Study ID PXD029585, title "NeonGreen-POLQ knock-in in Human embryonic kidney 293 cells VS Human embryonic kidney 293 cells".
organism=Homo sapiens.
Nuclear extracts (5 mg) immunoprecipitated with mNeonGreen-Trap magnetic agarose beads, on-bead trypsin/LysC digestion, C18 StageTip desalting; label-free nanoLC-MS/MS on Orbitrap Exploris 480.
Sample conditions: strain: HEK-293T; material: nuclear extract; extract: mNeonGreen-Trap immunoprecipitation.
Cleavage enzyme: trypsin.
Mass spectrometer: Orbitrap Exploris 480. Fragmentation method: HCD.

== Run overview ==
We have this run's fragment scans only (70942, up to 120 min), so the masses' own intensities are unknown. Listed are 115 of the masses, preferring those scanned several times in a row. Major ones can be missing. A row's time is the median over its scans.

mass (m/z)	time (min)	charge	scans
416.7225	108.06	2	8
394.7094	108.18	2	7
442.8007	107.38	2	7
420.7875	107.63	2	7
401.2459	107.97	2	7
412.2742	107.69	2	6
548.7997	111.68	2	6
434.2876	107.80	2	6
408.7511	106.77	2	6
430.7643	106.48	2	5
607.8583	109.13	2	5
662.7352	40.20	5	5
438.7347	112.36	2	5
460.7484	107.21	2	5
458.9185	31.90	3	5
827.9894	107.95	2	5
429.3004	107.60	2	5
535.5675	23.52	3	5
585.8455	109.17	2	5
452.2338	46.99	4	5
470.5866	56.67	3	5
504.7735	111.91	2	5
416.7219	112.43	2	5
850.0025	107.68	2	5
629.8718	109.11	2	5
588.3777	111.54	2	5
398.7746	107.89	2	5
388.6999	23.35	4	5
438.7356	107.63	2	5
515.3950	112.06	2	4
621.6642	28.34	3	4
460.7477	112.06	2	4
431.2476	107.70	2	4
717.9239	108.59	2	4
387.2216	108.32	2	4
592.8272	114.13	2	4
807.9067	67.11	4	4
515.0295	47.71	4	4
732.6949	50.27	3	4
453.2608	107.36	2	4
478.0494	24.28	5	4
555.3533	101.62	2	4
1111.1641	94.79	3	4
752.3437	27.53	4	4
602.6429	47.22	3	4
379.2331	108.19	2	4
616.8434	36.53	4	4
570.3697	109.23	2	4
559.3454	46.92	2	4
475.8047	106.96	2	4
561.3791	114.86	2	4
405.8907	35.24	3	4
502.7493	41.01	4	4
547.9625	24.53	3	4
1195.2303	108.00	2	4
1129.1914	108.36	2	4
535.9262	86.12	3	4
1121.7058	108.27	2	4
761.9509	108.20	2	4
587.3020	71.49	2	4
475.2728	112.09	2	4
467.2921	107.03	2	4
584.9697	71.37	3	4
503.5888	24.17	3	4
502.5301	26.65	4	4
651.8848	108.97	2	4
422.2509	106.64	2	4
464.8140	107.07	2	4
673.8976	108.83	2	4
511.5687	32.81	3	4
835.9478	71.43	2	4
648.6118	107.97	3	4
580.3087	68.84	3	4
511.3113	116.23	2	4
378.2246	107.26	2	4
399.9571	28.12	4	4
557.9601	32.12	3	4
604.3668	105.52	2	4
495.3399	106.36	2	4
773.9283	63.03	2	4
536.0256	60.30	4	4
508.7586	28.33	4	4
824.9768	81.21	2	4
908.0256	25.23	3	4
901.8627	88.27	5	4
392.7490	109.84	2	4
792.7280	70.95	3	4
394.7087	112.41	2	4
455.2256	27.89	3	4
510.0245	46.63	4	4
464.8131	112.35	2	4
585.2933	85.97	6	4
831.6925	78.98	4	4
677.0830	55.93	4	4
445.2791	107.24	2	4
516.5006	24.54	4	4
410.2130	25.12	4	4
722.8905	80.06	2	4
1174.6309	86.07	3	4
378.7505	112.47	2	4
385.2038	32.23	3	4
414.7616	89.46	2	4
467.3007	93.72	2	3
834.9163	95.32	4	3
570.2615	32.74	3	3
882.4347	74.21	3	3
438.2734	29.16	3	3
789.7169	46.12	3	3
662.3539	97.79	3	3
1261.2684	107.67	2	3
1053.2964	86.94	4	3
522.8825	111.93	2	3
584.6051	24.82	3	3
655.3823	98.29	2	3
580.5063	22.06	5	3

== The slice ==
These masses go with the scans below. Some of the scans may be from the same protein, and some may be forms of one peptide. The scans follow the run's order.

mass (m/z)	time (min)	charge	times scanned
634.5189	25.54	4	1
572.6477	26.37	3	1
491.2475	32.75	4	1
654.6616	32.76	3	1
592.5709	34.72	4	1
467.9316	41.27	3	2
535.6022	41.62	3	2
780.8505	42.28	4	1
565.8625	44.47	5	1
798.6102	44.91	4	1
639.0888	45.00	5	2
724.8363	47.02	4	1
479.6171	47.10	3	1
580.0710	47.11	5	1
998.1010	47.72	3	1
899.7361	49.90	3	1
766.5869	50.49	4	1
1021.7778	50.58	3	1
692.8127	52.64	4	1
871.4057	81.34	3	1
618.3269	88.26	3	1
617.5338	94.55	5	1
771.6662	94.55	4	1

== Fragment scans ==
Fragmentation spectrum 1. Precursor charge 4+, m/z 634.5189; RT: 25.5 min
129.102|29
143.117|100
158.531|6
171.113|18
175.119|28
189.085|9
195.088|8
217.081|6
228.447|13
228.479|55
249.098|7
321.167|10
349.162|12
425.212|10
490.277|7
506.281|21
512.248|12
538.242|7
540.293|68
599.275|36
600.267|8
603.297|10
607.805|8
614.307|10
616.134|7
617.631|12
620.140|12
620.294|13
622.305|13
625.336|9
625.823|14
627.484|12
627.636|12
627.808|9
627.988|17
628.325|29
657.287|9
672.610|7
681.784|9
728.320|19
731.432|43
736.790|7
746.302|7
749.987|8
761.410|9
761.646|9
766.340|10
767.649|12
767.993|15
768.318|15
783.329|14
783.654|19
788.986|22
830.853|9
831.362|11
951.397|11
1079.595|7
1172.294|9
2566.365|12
Assigned peaks: 175.119 = y1 +R, 425.212 = y3 +SY, 512.248 = y4 +S, 599.275 = y5 +S, 728.320 = y6 +E, 788.986 = y21+++, 171.113 = b2 +GL, 766.340 = b15++, 830.853 = b16++ +E, 143.117 = a2
First choice: GLSEDTRSTSSHGTDEM[Oxidation]ESSSYR - 90%
Protein: PHD finger protein 6 (PHF6, Q8IWS0)

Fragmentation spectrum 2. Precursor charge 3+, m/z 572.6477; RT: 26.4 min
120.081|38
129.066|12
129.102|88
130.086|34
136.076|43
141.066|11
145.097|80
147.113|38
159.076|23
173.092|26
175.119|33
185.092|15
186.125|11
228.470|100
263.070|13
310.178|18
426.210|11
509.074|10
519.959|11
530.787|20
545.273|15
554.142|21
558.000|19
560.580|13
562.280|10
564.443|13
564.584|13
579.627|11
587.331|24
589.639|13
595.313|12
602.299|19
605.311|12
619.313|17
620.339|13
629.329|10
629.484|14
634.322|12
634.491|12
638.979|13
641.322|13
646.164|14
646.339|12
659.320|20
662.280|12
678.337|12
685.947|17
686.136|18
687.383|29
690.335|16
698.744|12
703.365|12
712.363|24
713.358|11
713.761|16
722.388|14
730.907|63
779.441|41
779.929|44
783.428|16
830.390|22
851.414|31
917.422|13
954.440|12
Assigned peaks: 175.119 = y1 +R, 530.787 = y9++, 587.331 = y10++ +L, 687.383 = y12++ +SL, 730.907 = y13++ +S, 779.441 = y14++ +P, 519.959 = y14+++, 159.076 = b2 +GT, 722.388 = y13-NH3++, 141.066 = b2-H2O
First choice: GTPSSLLVSTAPHHRR - 90%
Protein: Myotubularin-related protein 5 (SBF1, O95248)

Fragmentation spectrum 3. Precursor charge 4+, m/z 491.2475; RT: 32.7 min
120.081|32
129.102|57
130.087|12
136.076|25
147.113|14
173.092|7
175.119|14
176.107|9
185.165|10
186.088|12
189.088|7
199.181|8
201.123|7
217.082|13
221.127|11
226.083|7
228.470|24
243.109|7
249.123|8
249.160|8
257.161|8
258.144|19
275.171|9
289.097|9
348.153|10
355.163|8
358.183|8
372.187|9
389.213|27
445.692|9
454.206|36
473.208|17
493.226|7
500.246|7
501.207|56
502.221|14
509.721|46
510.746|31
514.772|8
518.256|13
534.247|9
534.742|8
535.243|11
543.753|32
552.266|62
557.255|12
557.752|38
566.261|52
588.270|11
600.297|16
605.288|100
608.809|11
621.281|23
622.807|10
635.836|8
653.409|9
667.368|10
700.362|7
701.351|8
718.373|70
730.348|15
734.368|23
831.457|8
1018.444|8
Assigned peaks: 147.113 = y1 +K, 275.171 = y2 +Q, 389.213 = y3 +N, 518.256 = y4 +E, 605.288 = y5 +S, 718.373 = y6 +I, 831.457 = y7 +L, 358.183 = b3 +SNR, 473.208 = b4 +D, 730.348 = b6 +KE, 445.692 = b8++ +CG, 1018.444 = b9 +Q, 509.721 = b9++, 566.261 = b10++ +L, 622.807 = b11++ +L, 129.102 = y1-H2O, 130.087 = y1-NH3, 257.161 = y2-H2O, 258.144 = y2-NH3, 372.187 = y3-NH3, 500.246 = y4-H2O, 700.362 = y6-H2O, 701.351 = y6-NH3, 501.207 = b9-NH3++, 557.255 = b10-H2O++, 557.752 = b10-NH3++, 186.088 = internal-GQ, 189.088 = internal-SE-CO, 201.123 = internal-IS, 217.082 = internal-SE, 243.109 = internal-NQ, 289.097 = internal-CGQ
First choice: SNRDKECGQLLISENQK - 99%
Protein: PHD finger protein 6 (PHF6, Q8IWS0)

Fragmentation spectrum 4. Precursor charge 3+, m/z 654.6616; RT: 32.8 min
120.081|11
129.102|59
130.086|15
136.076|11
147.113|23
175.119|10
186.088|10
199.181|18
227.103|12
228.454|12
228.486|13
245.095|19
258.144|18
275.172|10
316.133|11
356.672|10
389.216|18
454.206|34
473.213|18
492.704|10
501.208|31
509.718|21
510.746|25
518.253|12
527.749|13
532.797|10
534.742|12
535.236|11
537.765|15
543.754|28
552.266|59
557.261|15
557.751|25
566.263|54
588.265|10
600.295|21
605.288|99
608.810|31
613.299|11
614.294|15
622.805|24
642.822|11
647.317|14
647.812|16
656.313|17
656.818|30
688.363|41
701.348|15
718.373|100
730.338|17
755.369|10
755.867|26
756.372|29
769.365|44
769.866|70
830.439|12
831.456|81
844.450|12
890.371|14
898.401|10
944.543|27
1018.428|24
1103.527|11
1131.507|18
Same neutral mass as scan 3, at another charge and at about the same time. The peaks in common include that scan's b11++, y1, y2, y3, y4, y5, y6 and y7.
Assigned peaks: 147.113 = y1 +K, 275.172 = y2 +Q, 389.216 = y3 +N, 518.253 = y4 +E, 605.288 = y5 +S, 718.373 = y6 +I, 831.456 = y7 +L, 944.543 = y8 +L, 473.213 = b4, 730.338 = b6 +KE, 890.371 = b8 +CG, 1018.428 = b9 +Q, 509.718 = b9++, 1131.507 = b10 +L, 566.263 = b10++, 622.805 = b11++ +L, 129.102 = y1-H2O, 130.086 = y1-NH3, 258.144 = y2-NH3, 588.265 = y5-NH3, 701.348 = y6-NH3, 356.672 = b6-H2O++, 501.208 = b9-NH3++, 557.261 = b10-H2O++, 557.751 = b10-NH3++, 614.294 = b11-NH3++, 1103.527 = a10, 186.088 = internal-GQ
First choice: SNRDKECGQLLISENQK - 99%
Protein: PHD finger protein 6 (PHF6, Q8IWS0)

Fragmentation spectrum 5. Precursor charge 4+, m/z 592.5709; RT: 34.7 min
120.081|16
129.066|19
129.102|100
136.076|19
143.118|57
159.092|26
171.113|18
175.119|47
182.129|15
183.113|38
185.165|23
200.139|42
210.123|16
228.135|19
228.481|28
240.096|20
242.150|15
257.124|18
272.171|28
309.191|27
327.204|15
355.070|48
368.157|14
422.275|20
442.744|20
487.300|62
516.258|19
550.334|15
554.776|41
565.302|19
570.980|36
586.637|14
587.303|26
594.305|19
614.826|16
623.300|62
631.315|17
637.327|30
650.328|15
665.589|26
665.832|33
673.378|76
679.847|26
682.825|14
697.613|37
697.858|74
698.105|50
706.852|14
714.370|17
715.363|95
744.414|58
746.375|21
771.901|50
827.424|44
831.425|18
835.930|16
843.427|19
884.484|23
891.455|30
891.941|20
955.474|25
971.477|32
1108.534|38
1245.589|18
Assigned peaks: 175.119 = y1 +R, 587.303 = y4 +FQH, 715.363 = y5 +Q, 843.427 = y6 +Q, 971.477 = y7 +Q, 1108.534 = y8 +H, 554.776 = y8++, 1245.589 = y9 +H, 623.300 = y9++, 679.847 = y10++ +I, 771.901 = y12++ +IA, 835.930 = y13++ +Q, 228.135 = b2 +QV, 327.204 = b3 +V, 706.852 = y11-NH3++, 827.424 = y13-NH3++, 891.455 = y14-NH3++, 955.474 = y15-NH3++, 210.123 = b2-H2O, 309.191 = b3-H2O, 422.275 = b4-H2O, 550.334 = b5-H2O, 200.139 = a2, 120.081 = Imm-F
First choice: QVVIQQQIAIHHQQQFQHR as its M+1 isotope - 90%
Protein: Polyhomeotic-like protein 1 (PHC1, P78364)
Probable second peptide in the scan: LGLKETQNM[Oxidation]AWSKPR, 3+, precursor 592.31. Ions: 171.113 = b2, 272.171 = y2, 487.300 = y4, 673.378 = y5, 744.414 = y6, 884.484 = b8

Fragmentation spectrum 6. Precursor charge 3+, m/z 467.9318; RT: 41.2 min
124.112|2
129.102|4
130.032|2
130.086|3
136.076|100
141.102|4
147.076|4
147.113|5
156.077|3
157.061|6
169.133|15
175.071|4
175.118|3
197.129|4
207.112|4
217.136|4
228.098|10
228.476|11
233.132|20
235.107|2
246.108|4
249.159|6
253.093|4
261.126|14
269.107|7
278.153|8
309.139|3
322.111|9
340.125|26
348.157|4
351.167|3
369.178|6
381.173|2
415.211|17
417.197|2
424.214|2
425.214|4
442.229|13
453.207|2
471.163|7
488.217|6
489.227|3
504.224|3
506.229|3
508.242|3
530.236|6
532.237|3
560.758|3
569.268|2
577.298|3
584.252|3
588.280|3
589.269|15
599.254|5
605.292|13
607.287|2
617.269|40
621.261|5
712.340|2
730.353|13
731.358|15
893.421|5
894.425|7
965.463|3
Assigned peaks: 147.113 = y1 +K, 488.217 = b4, 730.353 = b6 +IE, 129.102 = y1-H2O, 130.086 = y1-NH3, 712.340 = b6-H2O
First choice: QEMVIEVKAIGGK - 90%
Protein: Rho guanine nucleotide exchange factor 17 (ARHGEF17, Q96PE2)
Probable second peptide in the scan: M[Oxidation]LSSAYISDHMK, 3+, precursor 466.88. Ions: 261.126 = b2, 278.153 = y2, 348.157 = b3, 415.211 = y3, 506.229 = b5, 530.236 = y4, 617.269 = y5, 893.421 = y7

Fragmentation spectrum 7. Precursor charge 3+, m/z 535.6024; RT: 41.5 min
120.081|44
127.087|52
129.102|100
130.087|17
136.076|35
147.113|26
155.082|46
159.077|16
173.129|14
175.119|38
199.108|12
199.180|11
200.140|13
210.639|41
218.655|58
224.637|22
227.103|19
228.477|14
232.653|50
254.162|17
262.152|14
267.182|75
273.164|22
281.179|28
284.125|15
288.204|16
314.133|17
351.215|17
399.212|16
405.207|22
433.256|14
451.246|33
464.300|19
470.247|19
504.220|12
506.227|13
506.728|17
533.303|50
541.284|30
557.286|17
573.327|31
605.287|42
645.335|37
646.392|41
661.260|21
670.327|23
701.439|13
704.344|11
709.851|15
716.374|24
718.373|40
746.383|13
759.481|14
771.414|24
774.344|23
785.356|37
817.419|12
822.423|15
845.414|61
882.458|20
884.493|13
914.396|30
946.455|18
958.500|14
Against scan 3, the neutral mass is about 357.18 Da lighter. Recurring here: that scan's y1, y5 and y6. Shifted by that mass: that scan's b9 to 661.260 (b6 here).
Assigned peaks: 147.113 = y1 +K, 605.287 = y5, 718.373 = y6 +I, 661.260 = b6, 774.344 = b7 +L, 129.102 = y1-H2O, 130.087 = y1-NH3, 227.103 = b2-NH3
First choice: DKECGQLLISENQK - 90%
Protein: PHD finger protein 6 (PHF6, Q8IWS0)
Probable second peptide in the scan: RLYPDAEIIKTER, 3+, precursor 535.30. Ions: 175.119 = y1, 405.207 = y3, 433.256 = b3, 533.303 = y4, 645.335 = b5, 646.392 = y5, 716.374 = b6, 845.414 = b7, 958.500 = b8

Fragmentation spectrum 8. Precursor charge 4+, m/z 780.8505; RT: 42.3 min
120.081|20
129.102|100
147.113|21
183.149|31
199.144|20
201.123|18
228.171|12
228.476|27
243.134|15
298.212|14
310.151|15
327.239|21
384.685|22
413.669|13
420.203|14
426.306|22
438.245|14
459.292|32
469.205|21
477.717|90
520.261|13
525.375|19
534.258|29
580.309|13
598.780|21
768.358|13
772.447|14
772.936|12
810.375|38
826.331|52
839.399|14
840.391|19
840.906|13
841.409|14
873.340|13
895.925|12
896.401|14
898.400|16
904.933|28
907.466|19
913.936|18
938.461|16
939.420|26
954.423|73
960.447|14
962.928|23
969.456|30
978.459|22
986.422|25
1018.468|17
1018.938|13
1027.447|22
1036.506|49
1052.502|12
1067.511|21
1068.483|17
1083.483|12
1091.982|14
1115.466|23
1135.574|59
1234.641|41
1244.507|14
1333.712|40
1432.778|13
Assigned peaks: 147.113 = y1 +K, 459.292 = y4 +PKS, 810.375 = y7 +PSS[Phospho], 939.420 = y8 +E, 1052.502 = y9 +L, 898.400 = y15++, 962.928 = y16++ +E, 1027.447 = y17++ +E, 438.245 = b4, 768.358 = b7 +NSE, 384.685 = b7++, 839.399 = b8 +A, 420.203 = b8++, 954.423 = b9 +D, 477.717 = b9++, 1067.511 = b10 +L, 534.258 = b10++, 598.780 = b11++ +E, 129.102 = y1-H2O, 913.936 = y16-H3PO4++, 978.459 = y17-H3PO4++, 469.205 = b9-NH3++, 310.151 = internal-TAH, 120.081 = Imm-F
First choice: KTAHNSEADLEESFNEHELEPSS[Phospho]PKSK - 75%; KTAHNSEADLEESFNEHELEPS[Phospho]SPKSK - 10%
Protein: PHD finger protein 6 (PHF6, Q8IWS0)

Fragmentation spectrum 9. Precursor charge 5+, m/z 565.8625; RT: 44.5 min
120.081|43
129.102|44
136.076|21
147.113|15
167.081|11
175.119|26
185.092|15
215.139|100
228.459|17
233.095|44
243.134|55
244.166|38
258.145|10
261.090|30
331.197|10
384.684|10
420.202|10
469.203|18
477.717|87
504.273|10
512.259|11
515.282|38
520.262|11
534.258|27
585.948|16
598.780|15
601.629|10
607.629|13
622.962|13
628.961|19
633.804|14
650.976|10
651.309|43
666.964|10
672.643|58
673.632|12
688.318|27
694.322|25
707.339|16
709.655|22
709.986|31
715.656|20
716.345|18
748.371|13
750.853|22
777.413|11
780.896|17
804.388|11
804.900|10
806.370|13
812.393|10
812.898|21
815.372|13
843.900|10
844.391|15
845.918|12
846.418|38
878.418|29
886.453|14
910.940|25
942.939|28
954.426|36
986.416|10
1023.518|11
Assigned peaks: 147.113 = y1 +K, 244.166 = y2 +P, 331.197 = y3 +S, 515.282 = y5 +PS, 258.145 = y5++, 886.453 = y8 +ELE, 1023.518 = y9 +H, 512.259 = y9++, 633.804 = y11++ +NE, 707.339 = y12++ +F, 750.853 = y13++ +S, 815.372 = y14++ +E, 384.684 = b7++, 420.202 = b8++ +A, 954.426 = b9 +D, 477.717 = b9++, 534.258 = b10++ +L, 598.780 = b11++ +E, 129.102 = y1-H2O, 806.370 = y14-H2O++, 469.203 = b9-NH3++, 120.081 = Imm-F
First choice: KTAHNSEADLEESFNEHELEPSSPK - 99%
Protein: PHD finger protein 6 (PHF6, Q8IWS0)

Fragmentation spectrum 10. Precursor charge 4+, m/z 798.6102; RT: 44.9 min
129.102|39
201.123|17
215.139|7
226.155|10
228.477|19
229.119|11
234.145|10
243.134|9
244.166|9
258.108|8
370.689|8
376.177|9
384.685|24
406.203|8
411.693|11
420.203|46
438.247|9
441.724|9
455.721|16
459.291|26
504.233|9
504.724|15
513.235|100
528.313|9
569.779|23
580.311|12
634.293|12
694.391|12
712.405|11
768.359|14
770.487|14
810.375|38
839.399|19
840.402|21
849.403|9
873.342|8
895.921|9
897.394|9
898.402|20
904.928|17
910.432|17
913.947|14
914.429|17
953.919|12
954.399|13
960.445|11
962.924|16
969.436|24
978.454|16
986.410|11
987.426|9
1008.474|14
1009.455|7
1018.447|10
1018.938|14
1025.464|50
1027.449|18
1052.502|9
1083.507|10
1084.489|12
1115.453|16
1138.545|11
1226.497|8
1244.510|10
Assigned peaks: 234.145 = y2 +SK, 459.291 = y4 +PK, 810.375 = y7 +PSS[Phospho], 1052.502 = y9 +LE, 898.402 = y15++, 962.924 = y16++ +E, 1027.449 = y17++ +E, 438.247 = b4, 768.359 = b7 +NSE, 384.685 = b7++, 839.399 = b8 +A, 420.203 = b8++, 910.432 = b9 +A, 455.721 = b9++, 1025.464 = b10 +D, 513.235 = b10++, 1138.545 = b11 +L, 569.779 = b11++, 634.293 = b12++ +E, 129.102 = y1-H2O, 528.313 = y5-H3PO4, 712.405 = y7-H3PO4, 849.403 = y15-H3PO4++, 953.919 = y16-H2O++, 954.399 = y16-NH3++, 978.454 = y17-H3PO4++, 1018.447 = y17-H2O++, 1018.938 = y17-NH3++, 376.177 = b7-NH3++, 411.693 = b8-NH3++, 504.233 = b10-H2O++, 504.724 = b10-NH3++, 201.123 = internal-DL-CO, 215.139 = internal-LE-CO, 226.155 = internal-PK, 229.119 = internal-DL, 243.134 = internal-LE, 258.108 = internal-AAD
First choice: KTAHNSEAADLEESFNEHELEPSS[Phospho]PKSK - 85%
Protein: a variant or close relative of PHD finger protein 6 (PHF6, Q8IWS0)

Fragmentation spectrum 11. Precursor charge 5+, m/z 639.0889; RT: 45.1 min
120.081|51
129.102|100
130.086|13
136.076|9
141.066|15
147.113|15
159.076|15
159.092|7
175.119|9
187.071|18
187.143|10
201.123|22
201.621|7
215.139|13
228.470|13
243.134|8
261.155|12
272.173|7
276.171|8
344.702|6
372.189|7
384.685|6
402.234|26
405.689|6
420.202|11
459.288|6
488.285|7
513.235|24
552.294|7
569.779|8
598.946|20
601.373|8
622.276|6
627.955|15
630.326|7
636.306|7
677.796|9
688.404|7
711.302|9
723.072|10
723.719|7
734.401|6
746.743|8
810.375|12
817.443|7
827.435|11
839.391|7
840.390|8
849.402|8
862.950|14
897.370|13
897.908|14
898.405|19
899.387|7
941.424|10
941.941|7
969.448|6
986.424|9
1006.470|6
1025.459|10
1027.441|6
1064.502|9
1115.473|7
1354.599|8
The same neutral mass as scan 10, at another charge and at about the same time. Shared peaks include that scan's b8++, b10, b10++, b11++, y4, y7, y15++ and y17++.
Assigned peaks: 147.113 = y1 +K, 459.288 = y4 +PKS, 810.375 = y7 +PSS[Phospho], 405.689 = y7++, 898.405 = y15++, 1027.441 = y17++ +EE, 552.294 = b5, 384.685 = b7++ +SE, 839.391 = b8 +A, 420.202 = b8++, 1025.459 = b10 +AD, 513.235 = b10++, 569.779 = b11++ +L, 129.102 = y1-H2O, 130.086 = y1-NH3, 849.402 = y15-H3PO4++, 120.081 = Imm-F
First choice: KTAHNSEAADLEESFNEHELEPSS[Phospho]PKSK - 70%; KTAHNSEAADLEESFNEHELEPS[Phospho]SPKSK - 15%
Protein: a variant or close relative of PHD finger protein 6 (PHF6, Q8IWS0)

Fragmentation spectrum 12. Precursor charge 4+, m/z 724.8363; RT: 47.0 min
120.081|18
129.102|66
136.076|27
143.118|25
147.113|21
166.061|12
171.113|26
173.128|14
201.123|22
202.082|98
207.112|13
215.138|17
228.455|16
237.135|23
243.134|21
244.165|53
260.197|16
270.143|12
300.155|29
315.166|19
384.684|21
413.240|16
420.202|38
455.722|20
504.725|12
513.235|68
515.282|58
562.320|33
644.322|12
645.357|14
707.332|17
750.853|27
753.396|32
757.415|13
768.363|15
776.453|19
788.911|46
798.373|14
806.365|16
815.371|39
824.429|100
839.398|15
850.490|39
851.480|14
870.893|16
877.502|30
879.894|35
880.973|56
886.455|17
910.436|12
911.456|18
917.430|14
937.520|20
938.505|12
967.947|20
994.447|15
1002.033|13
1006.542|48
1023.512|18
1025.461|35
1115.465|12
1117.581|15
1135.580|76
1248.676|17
Compared with scan 10, this peptide measures about 295.10 Da lighter. The peaks in common include that scan's b7, b7++, b8, b8++, b9, b9++, b10 and b10++. Shifted by that mass, divided by the ion's charge: scan 10's y7 to 515.282 (y5 here), y9 to 757.415 (y7 here), y15++ to 750.853 (y13++ here), y16++ to 815.371 (y14++ here), y17++ to 879.894 (y15++ here).
Assigned peaks: 147.113 = y1 +K, 244.165 = y2 +P, 515.282 = y5 +PSS, 644.322 = y6 +E, 757.415 = y7 +L, 886.455 = y8 +E, 1023.512 = y9 +H, 707.332 = y12++ +FNE, 750.853 = y13++ +S, 815.371 = y14++ +E, 879.894 = y15++ +E, 768.363 = b7, 384.684 = b7++, 839.398 = b8 +A, 420.202 = b8++, 910.436 = b9 +A, 455.722 = b9++, 1025.461 = b10 +D, 513.235 = b10++, 129.102 = y1-H2O, 806.365 = y14-H2O++, 870.893 = y15-H2O++, 504.725 = b10-NH3++, 300.155 = internal-ADL, 120.081 = Imm-F
First choice: KTAHNSEAADLEESFNEHELEPSSPK - 99%
Protein: a variant or close relative of PHD finger protein 6 (PHF6, Q8IWS0)
Probable second peptide in the scan: SNIEETTISSQKI, 2+, precursor 725.37. Ions: 202.082 = b2, 260.197 = y2, 315.166 = b3, 562.320 = y5, 776.453 = y7, 877.502 = y8, 1006.542 = y9, 1135.580 = y10

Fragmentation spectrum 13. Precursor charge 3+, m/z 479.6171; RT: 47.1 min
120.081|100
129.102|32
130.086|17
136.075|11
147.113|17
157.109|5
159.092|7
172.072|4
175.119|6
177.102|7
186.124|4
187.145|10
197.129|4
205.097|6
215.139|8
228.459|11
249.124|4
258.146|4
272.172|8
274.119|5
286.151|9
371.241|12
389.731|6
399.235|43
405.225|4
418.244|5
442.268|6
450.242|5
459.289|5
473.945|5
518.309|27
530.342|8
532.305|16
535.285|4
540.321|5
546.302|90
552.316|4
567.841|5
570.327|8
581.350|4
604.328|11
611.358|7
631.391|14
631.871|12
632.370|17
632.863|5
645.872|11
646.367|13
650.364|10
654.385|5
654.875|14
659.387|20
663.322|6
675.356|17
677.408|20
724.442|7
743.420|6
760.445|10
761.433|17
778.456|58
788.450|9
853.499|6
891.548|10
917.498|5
Assigned peaks: 147.113 = y1 +K, 530.342 = y4 +RVQ, 677.408 = y5 +F, 778.456 = y6 +T, 389.731 = y6++, 891.548 = y7 +I, 286.151 = b2 +RE, 399.235 = b3 +I, 546.302 = b4 +F, 659.387 = b5 +I, 532.305 = b8++ +TFR, 645.872 = b10++ +VQ, 129.102 = y1-H2O, 130.086 = y1-NH3, 258.146 = y2-NH3, 761.433 = y6-NH3, 567.841 = y9-NH3++, 631.871 = y10-H2O++, 371.241 = a3, 518.309 = a4, 631.391 = a5, 473.945 = precursor-NH3+++, 187.145 = internal-IT-CO, 197.129 = internal-IT-H2O, 215.139 = internal-IT, 249.124 = internal-TF, 405.225 = internal-TFR, 120.081 = Imm-F, 632.370 = y10-H2O++ 13C
First choice: REIFITFRVQK - 99%
Protein: DnaJ homolog subfamily A member 3, mitochondrial (DNAJA3, Q96EY1)

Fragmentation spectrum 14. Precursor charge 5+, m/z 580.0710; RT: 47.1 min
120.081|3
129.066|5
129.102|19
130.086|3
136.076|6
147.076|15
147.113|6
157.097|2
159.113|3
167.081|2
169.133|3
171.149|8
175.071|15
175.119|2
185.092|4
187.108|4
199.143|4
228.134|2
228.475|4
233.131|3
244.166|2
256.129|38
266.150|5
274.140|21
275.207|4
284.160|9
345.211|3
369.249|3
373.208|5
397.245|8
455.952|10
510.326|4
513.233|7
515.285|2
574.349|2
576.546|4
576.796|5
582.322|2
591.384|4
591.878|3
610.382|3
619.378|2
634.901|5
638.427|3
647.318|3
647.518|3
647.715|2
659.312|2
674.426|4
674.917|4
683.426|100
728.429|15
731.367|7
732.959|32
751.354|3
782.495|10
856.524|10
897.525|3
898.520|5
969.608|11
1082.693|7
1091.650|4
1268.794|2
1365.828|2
Same neutral mass as scan 12, in a different charge state and at about the same time. Shared peaks include that scan's b10++, y1, y2 and y5.
Assigned peaks: 147.113 = y1 +K, 244.166 = y2 +P, 515.285 = y5 +PSS, 513.233 = b10++, 129.102 = y1-H2O, 130.086 = y1-NH3, 157.097 = y3-H2O++, 284.160 = b3-NH3, 120.081 = Imm-F
First choice: KTAHNSEAADLEESFNEHELEPSSPK - 60%
Protein: a variant or close relative of PHD finger protein 6 (PHF6, Q8IWS0), if the peptide is right
Probable second peptide in the scan: SSVVPSVILKPENIKK, 3+, precursor 580.02. Ions: 175.071 = b2, 274.140 = b3, 275.207 = y2, 373.208 = b4, 728.429 = y6, 856.524 = y7, 969.608 = y8, 1082.693 = y9, 1268.794 = y11

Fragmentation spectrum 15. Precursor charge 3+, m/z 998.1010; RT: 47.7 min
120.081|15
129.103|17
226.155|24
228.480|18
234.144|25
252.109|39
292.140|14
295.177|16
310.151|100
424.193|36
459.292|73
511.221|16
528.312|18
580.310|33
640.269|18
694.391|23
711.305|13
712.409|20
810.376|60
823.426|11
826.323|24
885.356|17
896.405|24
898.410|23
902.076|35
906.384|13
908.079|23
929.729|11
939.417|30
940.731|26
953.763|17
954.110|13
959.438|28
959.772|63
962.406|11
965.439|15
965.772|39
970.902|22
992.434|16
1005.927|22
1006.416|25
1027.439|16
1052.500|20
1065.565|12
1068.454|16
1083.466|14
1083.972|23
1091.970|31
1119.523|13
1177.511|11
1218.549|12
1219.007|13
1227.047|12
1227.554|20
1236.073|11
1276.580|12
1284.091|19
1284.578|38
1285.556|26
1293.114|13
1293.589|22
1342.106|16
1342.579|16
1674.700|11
Assigned peaks: 234.144 = y2 +SK, 459.292 = y4 +PK, 810.376 = y7 +PSS[Phospho], 1052.500 = y9 +LE, 1083.972 = y18++, 310.151 = b3 +TAH, 424.193 = b4 +N, 511.221 = b5 +S, 640.269 = b6 +E, 711.305 = b7 +A, 826.323 = b8 +D, 939.417 = b9 +L, 1068.454 = b10 +E, 1674.700 = b15, 906.384 = b16++ +H, 970.902 = b17++ +E, 1027.439 = b18++ +L, 1091.970 = b19++ +E, 129.103 = y1-H2O, 528.312 = y5-H3PO4, 1236.073 = y22-H3PO4++, 292.140 = b3-H2O, 965.439 = precursor-H3PO4+++, 992.434 = precursor-NH3+++, 226.155 = internal-PK, 252.109 = internal-HN, 120.081 = Imm-F, 965.772 = precursor-H3PO4+++ 13C
First choice: TAHNSEADLEESFNEHELEPSS[Phospho]PKSK - 95%
Protein: PHD finger protein 6 (PHF6, Q8IWS0)

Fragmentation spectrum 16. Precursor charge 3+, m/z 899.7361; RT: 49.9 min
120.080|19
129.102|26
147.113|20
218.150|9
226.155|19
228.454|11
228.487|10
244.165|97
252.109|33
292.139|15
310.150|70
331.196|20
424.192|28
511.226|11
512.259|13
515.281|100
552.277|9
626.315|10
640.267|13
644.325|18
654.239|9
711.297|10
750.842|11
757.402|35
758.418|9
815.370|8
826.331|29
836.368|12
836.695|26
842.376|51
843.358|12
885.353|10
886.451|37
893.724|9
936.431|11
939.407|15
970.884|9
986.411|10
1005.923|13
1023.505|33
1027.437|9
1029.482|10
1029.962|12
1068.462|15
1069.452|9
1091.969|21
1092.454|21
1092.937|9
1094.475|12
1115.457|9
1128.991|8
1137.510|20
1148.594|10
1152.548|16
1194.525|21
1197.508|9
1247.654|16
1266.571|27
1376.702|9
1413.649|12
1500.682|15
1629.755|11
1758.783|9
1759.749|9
Relative to scan 9, the neutral mass is about 128.09 Da lighter. Shared peaks include that scan's y2, y3, y5, y8, y9, y9++, y13++ and y14++. Moved by the same mass: scan 9's b9 to 826.331 (b8 here).
Assigned peaks: 147.113 = y1 +K, 244.165 = y2 +P, 331.196 = y3 +S, 515.281 = y5 +PS, 644.325 = y6 +E, 757.402 = y7 +L, 886.451 = y8 +E, 1023.505 = y9 +H, 512.259 = y9++, 1152.548 = y10 +E, 1266.571 = y11 +N, 1413.649 = y12 +F, 1500.682 = y13 +S, 750.842 = y13++, 1629.755 = y14 +E, 815.370 = y14++, 1758.783 = y15 +E, 936.431 = y16++ +L, 1029.482 = y18++ +AD, 1137.510 = y20++ +SE, 1194.525 = y21++ +N, 842.376 = y22+++ +H, 310.150 = b3 +TAH, 424.192 = b4 +N, 511.226 = b5 +S, 640.267 = b6 +E, 711.297 = b7 +A, 826.331 = b8 +D, 939.407 = b9 +L, 1068.462 = b10 +E, 1197.508 = b11 +E, 970.884 = b17++, 1027.437 = b18++ +L, 1091.969 = b19++ +E, 129.102 = y1-H2O, 226.155 = y2-H2O, 626.315 = y6-H2O, 1128.991 = y20-NH3++, 292.139 = b3-H2O, 893.724 = precursor-H2O+++, 252.109 = internal-HN, 120.080 = Imm-F
First choice: TAHNSEADLEESFNEHELEPSSPK - 99%
Protein: PHD finger protein 6 (PHF6, Q8IWS0)

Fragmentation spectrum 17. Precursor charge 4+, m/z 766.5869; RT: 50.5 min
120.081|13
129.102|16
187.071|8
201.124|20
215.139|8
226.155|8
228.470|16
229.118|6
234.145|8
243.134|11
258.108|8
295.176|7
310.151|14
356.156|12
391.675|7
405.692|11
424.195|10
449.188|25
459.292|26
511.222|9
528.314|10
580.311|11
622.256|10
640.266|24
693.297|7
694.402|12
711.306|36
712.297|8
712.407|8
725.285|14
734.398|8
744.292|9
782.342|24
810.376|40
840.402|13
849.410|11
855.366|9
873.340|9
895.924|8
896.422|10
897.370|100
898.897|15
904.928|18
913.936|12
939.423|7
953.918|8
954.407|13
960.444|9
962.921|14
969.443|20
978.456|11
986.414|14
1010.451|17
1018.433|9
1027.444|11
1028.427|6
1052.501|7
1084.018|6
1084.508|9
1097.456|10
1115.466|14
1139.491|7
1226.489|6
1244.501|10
Relative to scan 10, this peptide measures about 128.09 Da lighter. The peaks in common include that scan's y2, y4, y7, y9, y16++ and y17++. Moved by the same mass, divided by the ion's charge: scan 10's b4 to 310.151 (b3 here), b7 to 640.266 (b6 here), b8 to 711.306 (b7 here), b8++ to 356.156 (b7++ here), b9 to 782.342 (b8 here).
Assigned peaks: 234.145 = y2 +SK, 459.292 = y4 +PK, 810.376 = y7 +PSS[Phospho], 405.692 = y7++, 939.423 = y8 +E, 1052.501 = y9 +L, 962.921 = y16++, 1027.444 = y17++ +E, 310.151 = b3 +TAH, 424.195 = b4 +N, 511.222 = b5 +S, 640.266 = b6 +E, 711.306 = b7 +A, 356.156 = b7++, 782.342 = b8 +A, 391.675 = b8++, 897.370 = b9 +D, 449.188 = b9++, 1010.451 = b10 +L, 1139.491 = b11 +E, 129.102 = y1-H2O, 528.314 = y5-H3PO4, 849.410 = y15-H3PO4++, 913.936 = y16-H3PO4++, 953.918 = y16-H2O++, 954.407 = y16-NH3++, 978.456 = y17-H3PO4++, 1018.433 = y17-H2O++, 622.256 = b6-H2O, 693.297 = b7-H2O, 187.071 = internal-AD, 201.124 = internal-DL-CO, 215.139 = internal-LE-CO, 226.155 = internal-PK, 229.118 = internal-DL, 243.134 = internal-LE, 258.108 = internal-AAD, 120.081 = Imm-F
First choice: TAHNSEAADLEESFNEHELEPSS[Phospho]PKSK - 95%
Protein: a variant or close relative of PHD finger protein 6 (PHF6, Q8IWS0)

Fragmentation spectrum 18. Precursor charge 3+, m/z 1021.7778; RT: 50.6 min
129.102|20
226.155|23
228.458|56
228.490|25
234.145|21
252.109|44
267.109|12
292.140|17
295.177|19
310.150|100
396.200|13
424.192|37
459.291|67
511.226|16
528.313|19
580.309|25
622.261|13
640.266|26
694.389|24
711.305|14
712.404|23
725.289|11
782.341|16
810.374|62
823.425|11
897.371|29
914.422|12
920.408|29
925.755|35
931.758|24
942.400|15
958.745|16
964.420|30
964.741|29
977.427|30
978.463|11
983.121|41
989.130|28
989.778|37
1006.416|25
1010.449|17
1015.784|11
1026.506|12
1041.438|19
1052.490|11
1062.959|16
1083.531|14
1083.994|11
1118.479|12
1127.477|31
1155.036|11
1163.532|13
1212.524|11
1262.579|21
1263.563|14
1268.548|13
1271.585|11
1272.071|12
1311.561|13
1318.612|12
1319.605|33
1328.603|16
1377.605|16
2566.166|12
The same neutral mass as scan 17, in a different charge state and at about the same time. The peaks in common include scan 17's b7, b8, b9, b10, y2, y4, y7 and y9.
Assigned peaks: 234.145 = y2 +SK, 459.291 = y4 +PK, 810.374 = y7 +PSS[Phospho], 1052.490 = y9 +LE, 1318.612 = y11 +HE, 1083.994 = y18++, 1212.524 = y21++ +AAD, 1377.605 = y24++ +NSE, 964.420 = y25+++ +H, 310.150 = b3 +TAH, 424.192 = b4 +N, 511.226 = b5 +S, 640.266 = b6 +E, 711.305 = b7 +A, 782.341 = b8 +A, 897.371 = b9 +D, 1010.449 = b10 +L, 1268.548 = b12 +EE, 1006.416 = b18++, 1062.959 = b19++ +L, 1127.477 = b20++ +E, 129.102 = y1-H2O, 528.313 = y5-H3PO4, 712.404 = y7-H3PO4, 1163.532 = y10-H2O, 978.463 = y17-H3PO4++, 1271.585 = y23-H3PO4++, 1311.561 = y23-H2O++, 1328.603 = y24-H3PO4++, 292.140 = b3-H2O, 622.261 = b6-H2O, 1118.479 = b20-H2O++, 396.200 = a4, 989.130 = precursor-H3PO4+++, 1015.784 = precursor-H2O+++, 226.155 = internal-PK, 252.109 = internal-HN, 267.109 = internal-EH
First choice: TAHNSEAADLEESFNEHELEPSS[Phospho]PKSK - 95%
Protein: a variant or close relative of PHD finger protein 6 (PHF6, Q8IWS0)

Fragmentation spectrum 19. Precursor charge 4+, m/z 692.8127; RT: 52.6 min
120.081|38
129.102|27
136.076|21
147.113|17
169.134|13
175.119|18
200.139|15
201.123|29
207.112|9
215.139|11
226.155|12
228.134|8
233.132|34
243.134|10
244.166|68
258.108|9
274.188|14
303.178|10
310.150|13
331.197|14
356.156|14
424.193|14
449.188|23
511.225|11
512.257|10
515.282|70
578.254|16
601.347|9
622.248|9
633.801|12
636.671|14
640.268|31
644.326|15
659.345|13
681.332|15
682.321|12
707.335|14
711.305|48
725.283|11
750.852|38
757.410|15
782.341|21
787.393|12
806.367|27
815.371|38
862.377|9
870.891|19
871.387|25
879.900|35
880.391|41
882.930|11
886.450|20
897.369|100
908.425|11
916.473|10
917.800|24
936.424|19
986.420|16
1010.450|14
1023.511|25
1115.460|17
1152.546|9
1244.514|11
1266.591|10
Relative to scan 12, this peptide measures about 128.09 Da lighter. Recurring here: scan 12's y6, y7, y8, y9, y12++, y13++, y14++ and y15++. Shifted by that mass, divided by the ion's charge: scan 12's b7 to 640.268 (b6 here), b8 to 711.305 (b7 here), b8++ to 356.156 (b7++ here), b9 to 782.341 (b8 here), b10 to 897.369 (b9 here).
Assigned peaks: 147.113 = y1 +K, 244.166 = y2 +P, 331.197 = y3 +S, 515.282 = y5 +PS, 644.326 = y6 +E, 757.410 = y7 +L, 886.450 = y8 +E, 1023.511 = y9 +H, 512.257 = y9++, 1152.546 = y10 +E, 1266.591 = y11 +N, 633.801 = y11++, 707.335 = y12++ +F, 750.852 = y13++ +S, 815.371 = y14++ +E, 879.900 = y15++ +E, 310.150 = b3 +TAH, 424.193 = b4 +N, 511.225 = b5 +S, 640.268 = b6 +E, 711.305 = b7 +A, 356.156 = b7++, 782.341 = b8 +A, 897.369 = b9 +D, 449.188 = b9++, 1010.450 = b10 +L, 129.102 = y1-H2O, 226.155 = y2-H2O, 806.367 = y14-H2O++, 870.891 = y15-H2O++, 871.387 = y15-NH3++, 215.139 = internal-LE-CO, 243.134 = internal-LE, 258.108 = internal-AAD, 120.081 = Imm-F
First choice: TAHNSEAADLEESFNEHELEPSSPK - 99%
Protein: a variant or close relative of PHD finger protein 6 (PHF6, Q8IWS0)

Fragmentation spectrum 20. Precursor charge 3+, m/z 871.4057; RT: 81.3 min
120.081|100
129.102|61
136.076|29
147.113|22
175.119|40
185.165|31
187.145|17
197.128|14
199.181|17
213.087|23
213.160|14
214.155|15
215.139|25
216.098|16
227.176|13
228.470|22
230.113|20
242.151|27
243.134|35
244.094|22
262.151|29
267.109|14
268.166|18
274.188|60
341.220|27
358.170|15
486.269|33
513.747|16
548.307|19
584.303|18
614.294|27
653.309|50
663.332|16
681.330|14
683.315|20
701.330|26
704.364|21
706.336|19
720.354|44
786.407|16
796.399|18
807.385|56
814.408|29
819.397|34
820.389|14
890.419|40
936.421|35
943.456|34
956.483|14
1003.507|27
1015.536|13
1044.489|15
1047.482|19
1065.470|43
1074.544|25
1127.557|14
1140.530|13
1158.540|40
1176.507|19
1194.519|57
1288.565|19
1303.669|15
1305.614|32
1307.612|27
Assigned peaks: 147.113 = y1 +K, 548.307 = y5, 663.332 = y6 +D, 720.354 = y7 +G, 807.385 = y8 +S, 936.421 = y9 +E, 1065.470 = y10 +E, 1194.519 = y11 +E, 1307.612 = y12 +L, 267.109 = b2 +HE, 614.294 = b5 +SLF, 701.330 = b6 +S, 814.408 = b7 +L, 943.456 = b8 +E, 1158.540 = b10 +TN, 1305.614 = b11 +F, 653.309 = b11++, 129.102 = y1-H2O, 1176.507 = y11-H2O, 683.315 = b6-H2O, 796.399 = b7-H2O, 513.747 = b9-H2O++, 1140.530 = b10-H2O, 215.139 = internal-LE-CO, 216.098 = internal-TN, 243.134 = internal-LE, 120.081 = Imm-F
First choice: HESLFSLETNFLEEESGDNSSLK - 99%
Protein: U3 small nucleolar RNA-associated protein 25 homolog (UTP25, Q68CQ4)

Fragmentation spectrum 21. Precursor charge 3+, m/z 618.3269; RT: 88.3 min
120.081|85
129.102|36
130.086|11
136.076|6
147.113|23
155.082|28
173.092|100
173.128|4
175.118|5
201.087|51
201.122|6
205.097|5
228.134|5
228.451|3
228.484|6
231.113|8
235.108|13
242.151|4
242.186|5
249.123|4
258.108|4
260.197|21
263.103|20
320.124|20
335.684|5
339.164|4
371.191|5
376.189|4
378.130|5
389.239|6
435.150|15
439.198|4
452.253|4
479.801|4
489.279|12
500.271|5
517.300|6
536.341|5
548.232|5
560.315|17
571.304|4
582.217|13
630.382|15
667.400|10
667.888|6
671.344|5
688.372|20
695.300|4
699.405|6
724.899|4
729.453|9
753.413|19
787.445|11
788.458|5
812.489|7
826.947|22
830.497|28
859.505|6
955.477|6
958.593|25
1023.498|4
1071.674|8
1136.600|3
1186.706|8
Assigned peaks: 147.113 = y1 +K, 260.197 = y2 +I, 389.239 = y3 +E, 517.300 = y4 +Q, 630.382 = y5 +L, 729.453 = y6 +V, 830.497 = y7 +T, 958.593 = y8 +K, 479.801 = y8++, 1071.674 = y9 +I, 536.341 = y9++, 1186.706 = y10 +D, 724.899 = y12++ +DF, 753.413 = y13++ +G, 826.947 = y14++ +F, 201.087 = b2 +AE, 129.102 = y1-H2O, 130.086 = y1-NH3, 242.186 = y2-H2O, 500.271 = y4-NH3, 812.489 = y7-H2O, 173.092 = a2, 173.128 = internal-TV-CO, 201.122 = internal-TV, 205.097 = internal-FG, 235.108 = internal-DF-CO, 242.151 = internal-LQ, 258.108 = internal-QE, 263.103 = internal-DF, 320.124 = internal-FGD, 371.191 = internal-LQE, 376.189 = internal-FDI, 378.130 = internal-DFD, 435.150 = internal-GDFD, 120.081 = Imm-F
First choice: AEFGDFDIKTVLQEIK - 99%
Protein: PHD finger protein 6 (PHF6, Q8IWS0)

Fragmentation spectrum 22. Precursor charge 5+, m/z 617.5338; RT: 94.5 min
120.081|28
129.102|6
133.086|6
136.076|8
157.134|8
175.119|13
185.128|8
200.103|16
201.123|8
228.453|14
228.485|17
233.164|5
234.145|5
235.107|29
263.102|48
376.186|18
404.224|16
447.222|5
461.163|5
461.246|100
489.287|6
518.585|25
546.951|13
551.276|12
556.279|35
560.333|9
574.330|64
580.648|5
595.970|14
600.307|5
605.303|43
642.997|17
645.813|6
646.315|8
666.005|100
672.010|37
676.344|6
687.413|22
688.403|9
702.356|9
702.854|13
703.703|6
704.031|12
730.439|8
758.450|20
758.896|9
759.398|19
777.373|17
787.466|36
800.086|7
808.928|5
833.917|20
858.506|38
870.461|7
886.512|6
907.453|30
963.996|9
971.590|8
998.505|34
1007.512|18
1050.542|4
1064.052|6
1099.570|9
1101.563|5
Assigned peaks: 175.119 = y1 +R, 404.224 = y4 +GTA, 461.246 = y5 +G, 574.330 = y6 +L, 687.413 = y7 +L, 758.450 = y8 +A, 886.512 = y9 +Q, 551.276 = b10++, 676.344 = b12++ +IH, 777.373 = b14++ +SD, 518.585 = b14+++, 833.917 = b15++ +L, 556.279 = b15+++, 907.453 = b16++ +F, 605.303 = b16+++, 963.996 = b17++ +I, 642.997 = b17+++, 1007.512 = b18++ +S, 672.010 = b18+++, 1064.052 = b19++ +I, 1099.570 = b20++ +A, 998.505 = b18-H2O++, 157.134 = internal-IA-CO, 185.128 = internal-IA, 200.103 = internal-AQ, 201.123 = internal-IS, 376.186 = internal-DLF, 120.081 = Imm-F
First choice: SPVFRRDGADIHSDLFISIAQALLGGTAR - 99%
Protein: DnaJ homolog subfamily A member 3, mitochondrial (DNAJA3, Q96EY1)

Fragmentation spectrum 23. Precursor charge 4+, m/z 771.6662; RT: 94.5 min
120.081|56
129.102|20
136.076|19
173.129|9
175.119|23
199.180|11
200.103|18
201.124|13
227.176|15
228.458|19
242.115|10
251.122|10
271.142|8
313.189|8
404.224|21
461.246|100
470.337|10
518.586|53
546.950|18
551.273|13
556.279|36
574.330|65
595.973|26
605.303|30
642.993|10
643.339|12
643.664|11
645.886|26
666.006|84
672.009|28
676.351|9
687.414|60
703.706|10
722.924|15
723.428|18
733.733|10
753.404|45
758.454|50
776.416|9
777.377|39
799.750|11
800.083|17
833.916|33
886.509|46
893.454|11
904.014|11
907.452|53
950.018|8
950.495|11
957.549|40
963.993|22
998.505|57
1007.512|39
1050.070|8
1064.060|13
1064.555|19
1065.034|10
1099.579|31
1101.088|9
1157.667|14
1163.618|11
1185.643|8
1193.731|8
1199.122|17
The same neutral mass as scan 22, at another charge and at about the same time. Recurring here: that scan's b20++, y1, y4, y5, y6, y7, y8 and y9.
Assigned peaks: 175.119 = y1 +R, 404.224 = y4 +GTA, 461.246 = y5 +G, 574.330 = y6 +L, 687.414 = y7 +L, 758.454 = y8 +A, 886.509 = y9 +Q, 957.549 = y10 +A, 1157.667 = y12 +SI, 551.273 = b10++, 676.351 = b12++ +IH, 777.377 = b14++ +SD, 518.586 = b14+++, 833.916 = b15++ +L, 556.279 = b15+++, 907.452 = b16++ +F, 605.303 = b16+++, 963.993 = b17++ +I, 642.993 = b17+++, 1007.512 = b18++ +S, 672.009 = b18+++, 1064.060 = b19++ +I, 1099.579 = b20++ +A, 1199.122 = b22++ +QA, 799.750 = b22+++, 998.505 = b18-H2O++, 173.129 = internal-IS-CO, 199.180 = internal-LL-CO, 200.103 = internal-AQ, 201.124 = internal-IS, 227.176 = internal-LL, 271.142 = internal-AQA, 313.189 = internal-IAQ, 120.081 = Imm-F, 800.083 = b22+++ 13C, 1064.555 = b19++ 13C
First choice: SPVFRRDGADIHSDLFISIAQALLGGTAR - 99%
Protein: DnaJ homolog subfamily A member 3, mitochondrial (DNAJA3, Q96EY1)

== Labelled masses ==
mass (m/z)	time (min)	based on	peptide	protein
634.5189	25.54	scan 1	GLSEDTRSTSSHGTDEM[Oxidation]ESSSYR	PHF6
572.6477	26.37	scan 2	GTPSSLLVSTAPHHRR	SBF1
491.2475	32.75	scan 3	SNRDKECGQLLISENQK	PHF6
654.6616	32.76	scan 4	SNRDKECGQLLISENQK	PHF6
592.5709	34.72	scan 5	QVVIQQQIAIHHQQQFQHR as its M+1 isotope	PHC1
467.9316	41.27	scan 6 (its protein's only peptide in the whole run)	QEMVIEVKAIGGK	ARHGEF17 (rests on one peptide)
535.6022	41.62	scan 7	DKECGQLLISENQK	PHF6
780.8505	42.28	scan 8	KTAHNSEADLEESFNEHELEPSS[Phospho]PKSK (site uncertain)	PHF6
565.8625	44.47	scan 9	KTAHNSEADLEESFNEHELEPSSPK	PHF6
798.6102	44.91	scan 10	KTAHNSEAADLEESFNEHELEPSS[Phospho]PKSK	a variant or close relative of PHF6
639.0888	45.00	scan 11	KTAHNSEAADLEESFNEHELEPSS[Phospho]PKSK (site uncertain)	a variant or close relative of PHF6
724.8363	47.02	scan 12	KTAHNSEAADLEESFNEHELEPSSPK	a variant or close relative of PHF6
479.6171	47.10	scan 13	REIFITFRVQK	DNAJA3
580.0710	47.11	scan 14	KTAHNSEAADLEESFNEHELEPSSPK (uncertain)	a variant or close relative of PHF6, if the peptide is right
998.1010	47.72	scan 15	TAHNSEADLEESFNEHELEPSS[Phospho]PKSK	PHF6
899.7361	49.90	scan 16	TAHNSEADLEESFNEHELEPSSPK	PHF6
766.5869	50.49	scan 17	TAHNSEAADLEESFNEHELEPSS[Phospho]PKSK	a variant or close relative of PHF6
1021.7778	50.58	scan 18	TAHNSEAADLEESFNEHELEPSS[Phospho]PKSK	a variant or close relative of PHF6
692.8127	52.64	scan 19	TAHNSEAADLEESFNEHELEPSSPK	a variant or close relative of PHF6
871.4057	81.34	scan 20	HESLFSLETNFLEEESGDNSSLK	UTP25
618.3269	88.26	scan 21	AEFGDFDIKTVLQEIK	PHF6
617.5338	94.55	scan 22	SPVFRRDGADIHSDLFISIAQALLGGTAR	DNAJA3
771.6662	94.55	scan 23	SPVFRRDGADIHSDLFISIAQALLGGTAR	DNAJA3

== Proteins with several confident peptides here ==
- Scans 1, 3, 4, 7, 8, 9, 10, 11, 12, 15, 16, 17, 18, 19 and 21: 12 peptides of PHD finger protein 6 (PHF6, Q8IWS0) or of its close relatives. Scan 14 may belong here too.
- Scans 13, 22 and 23: 2 peptides of DnaJ homolog subfamily A member 3, mitochondrial (DNAJA3, Q96EY1). These scans cover residues 325-364 of its 480 residues.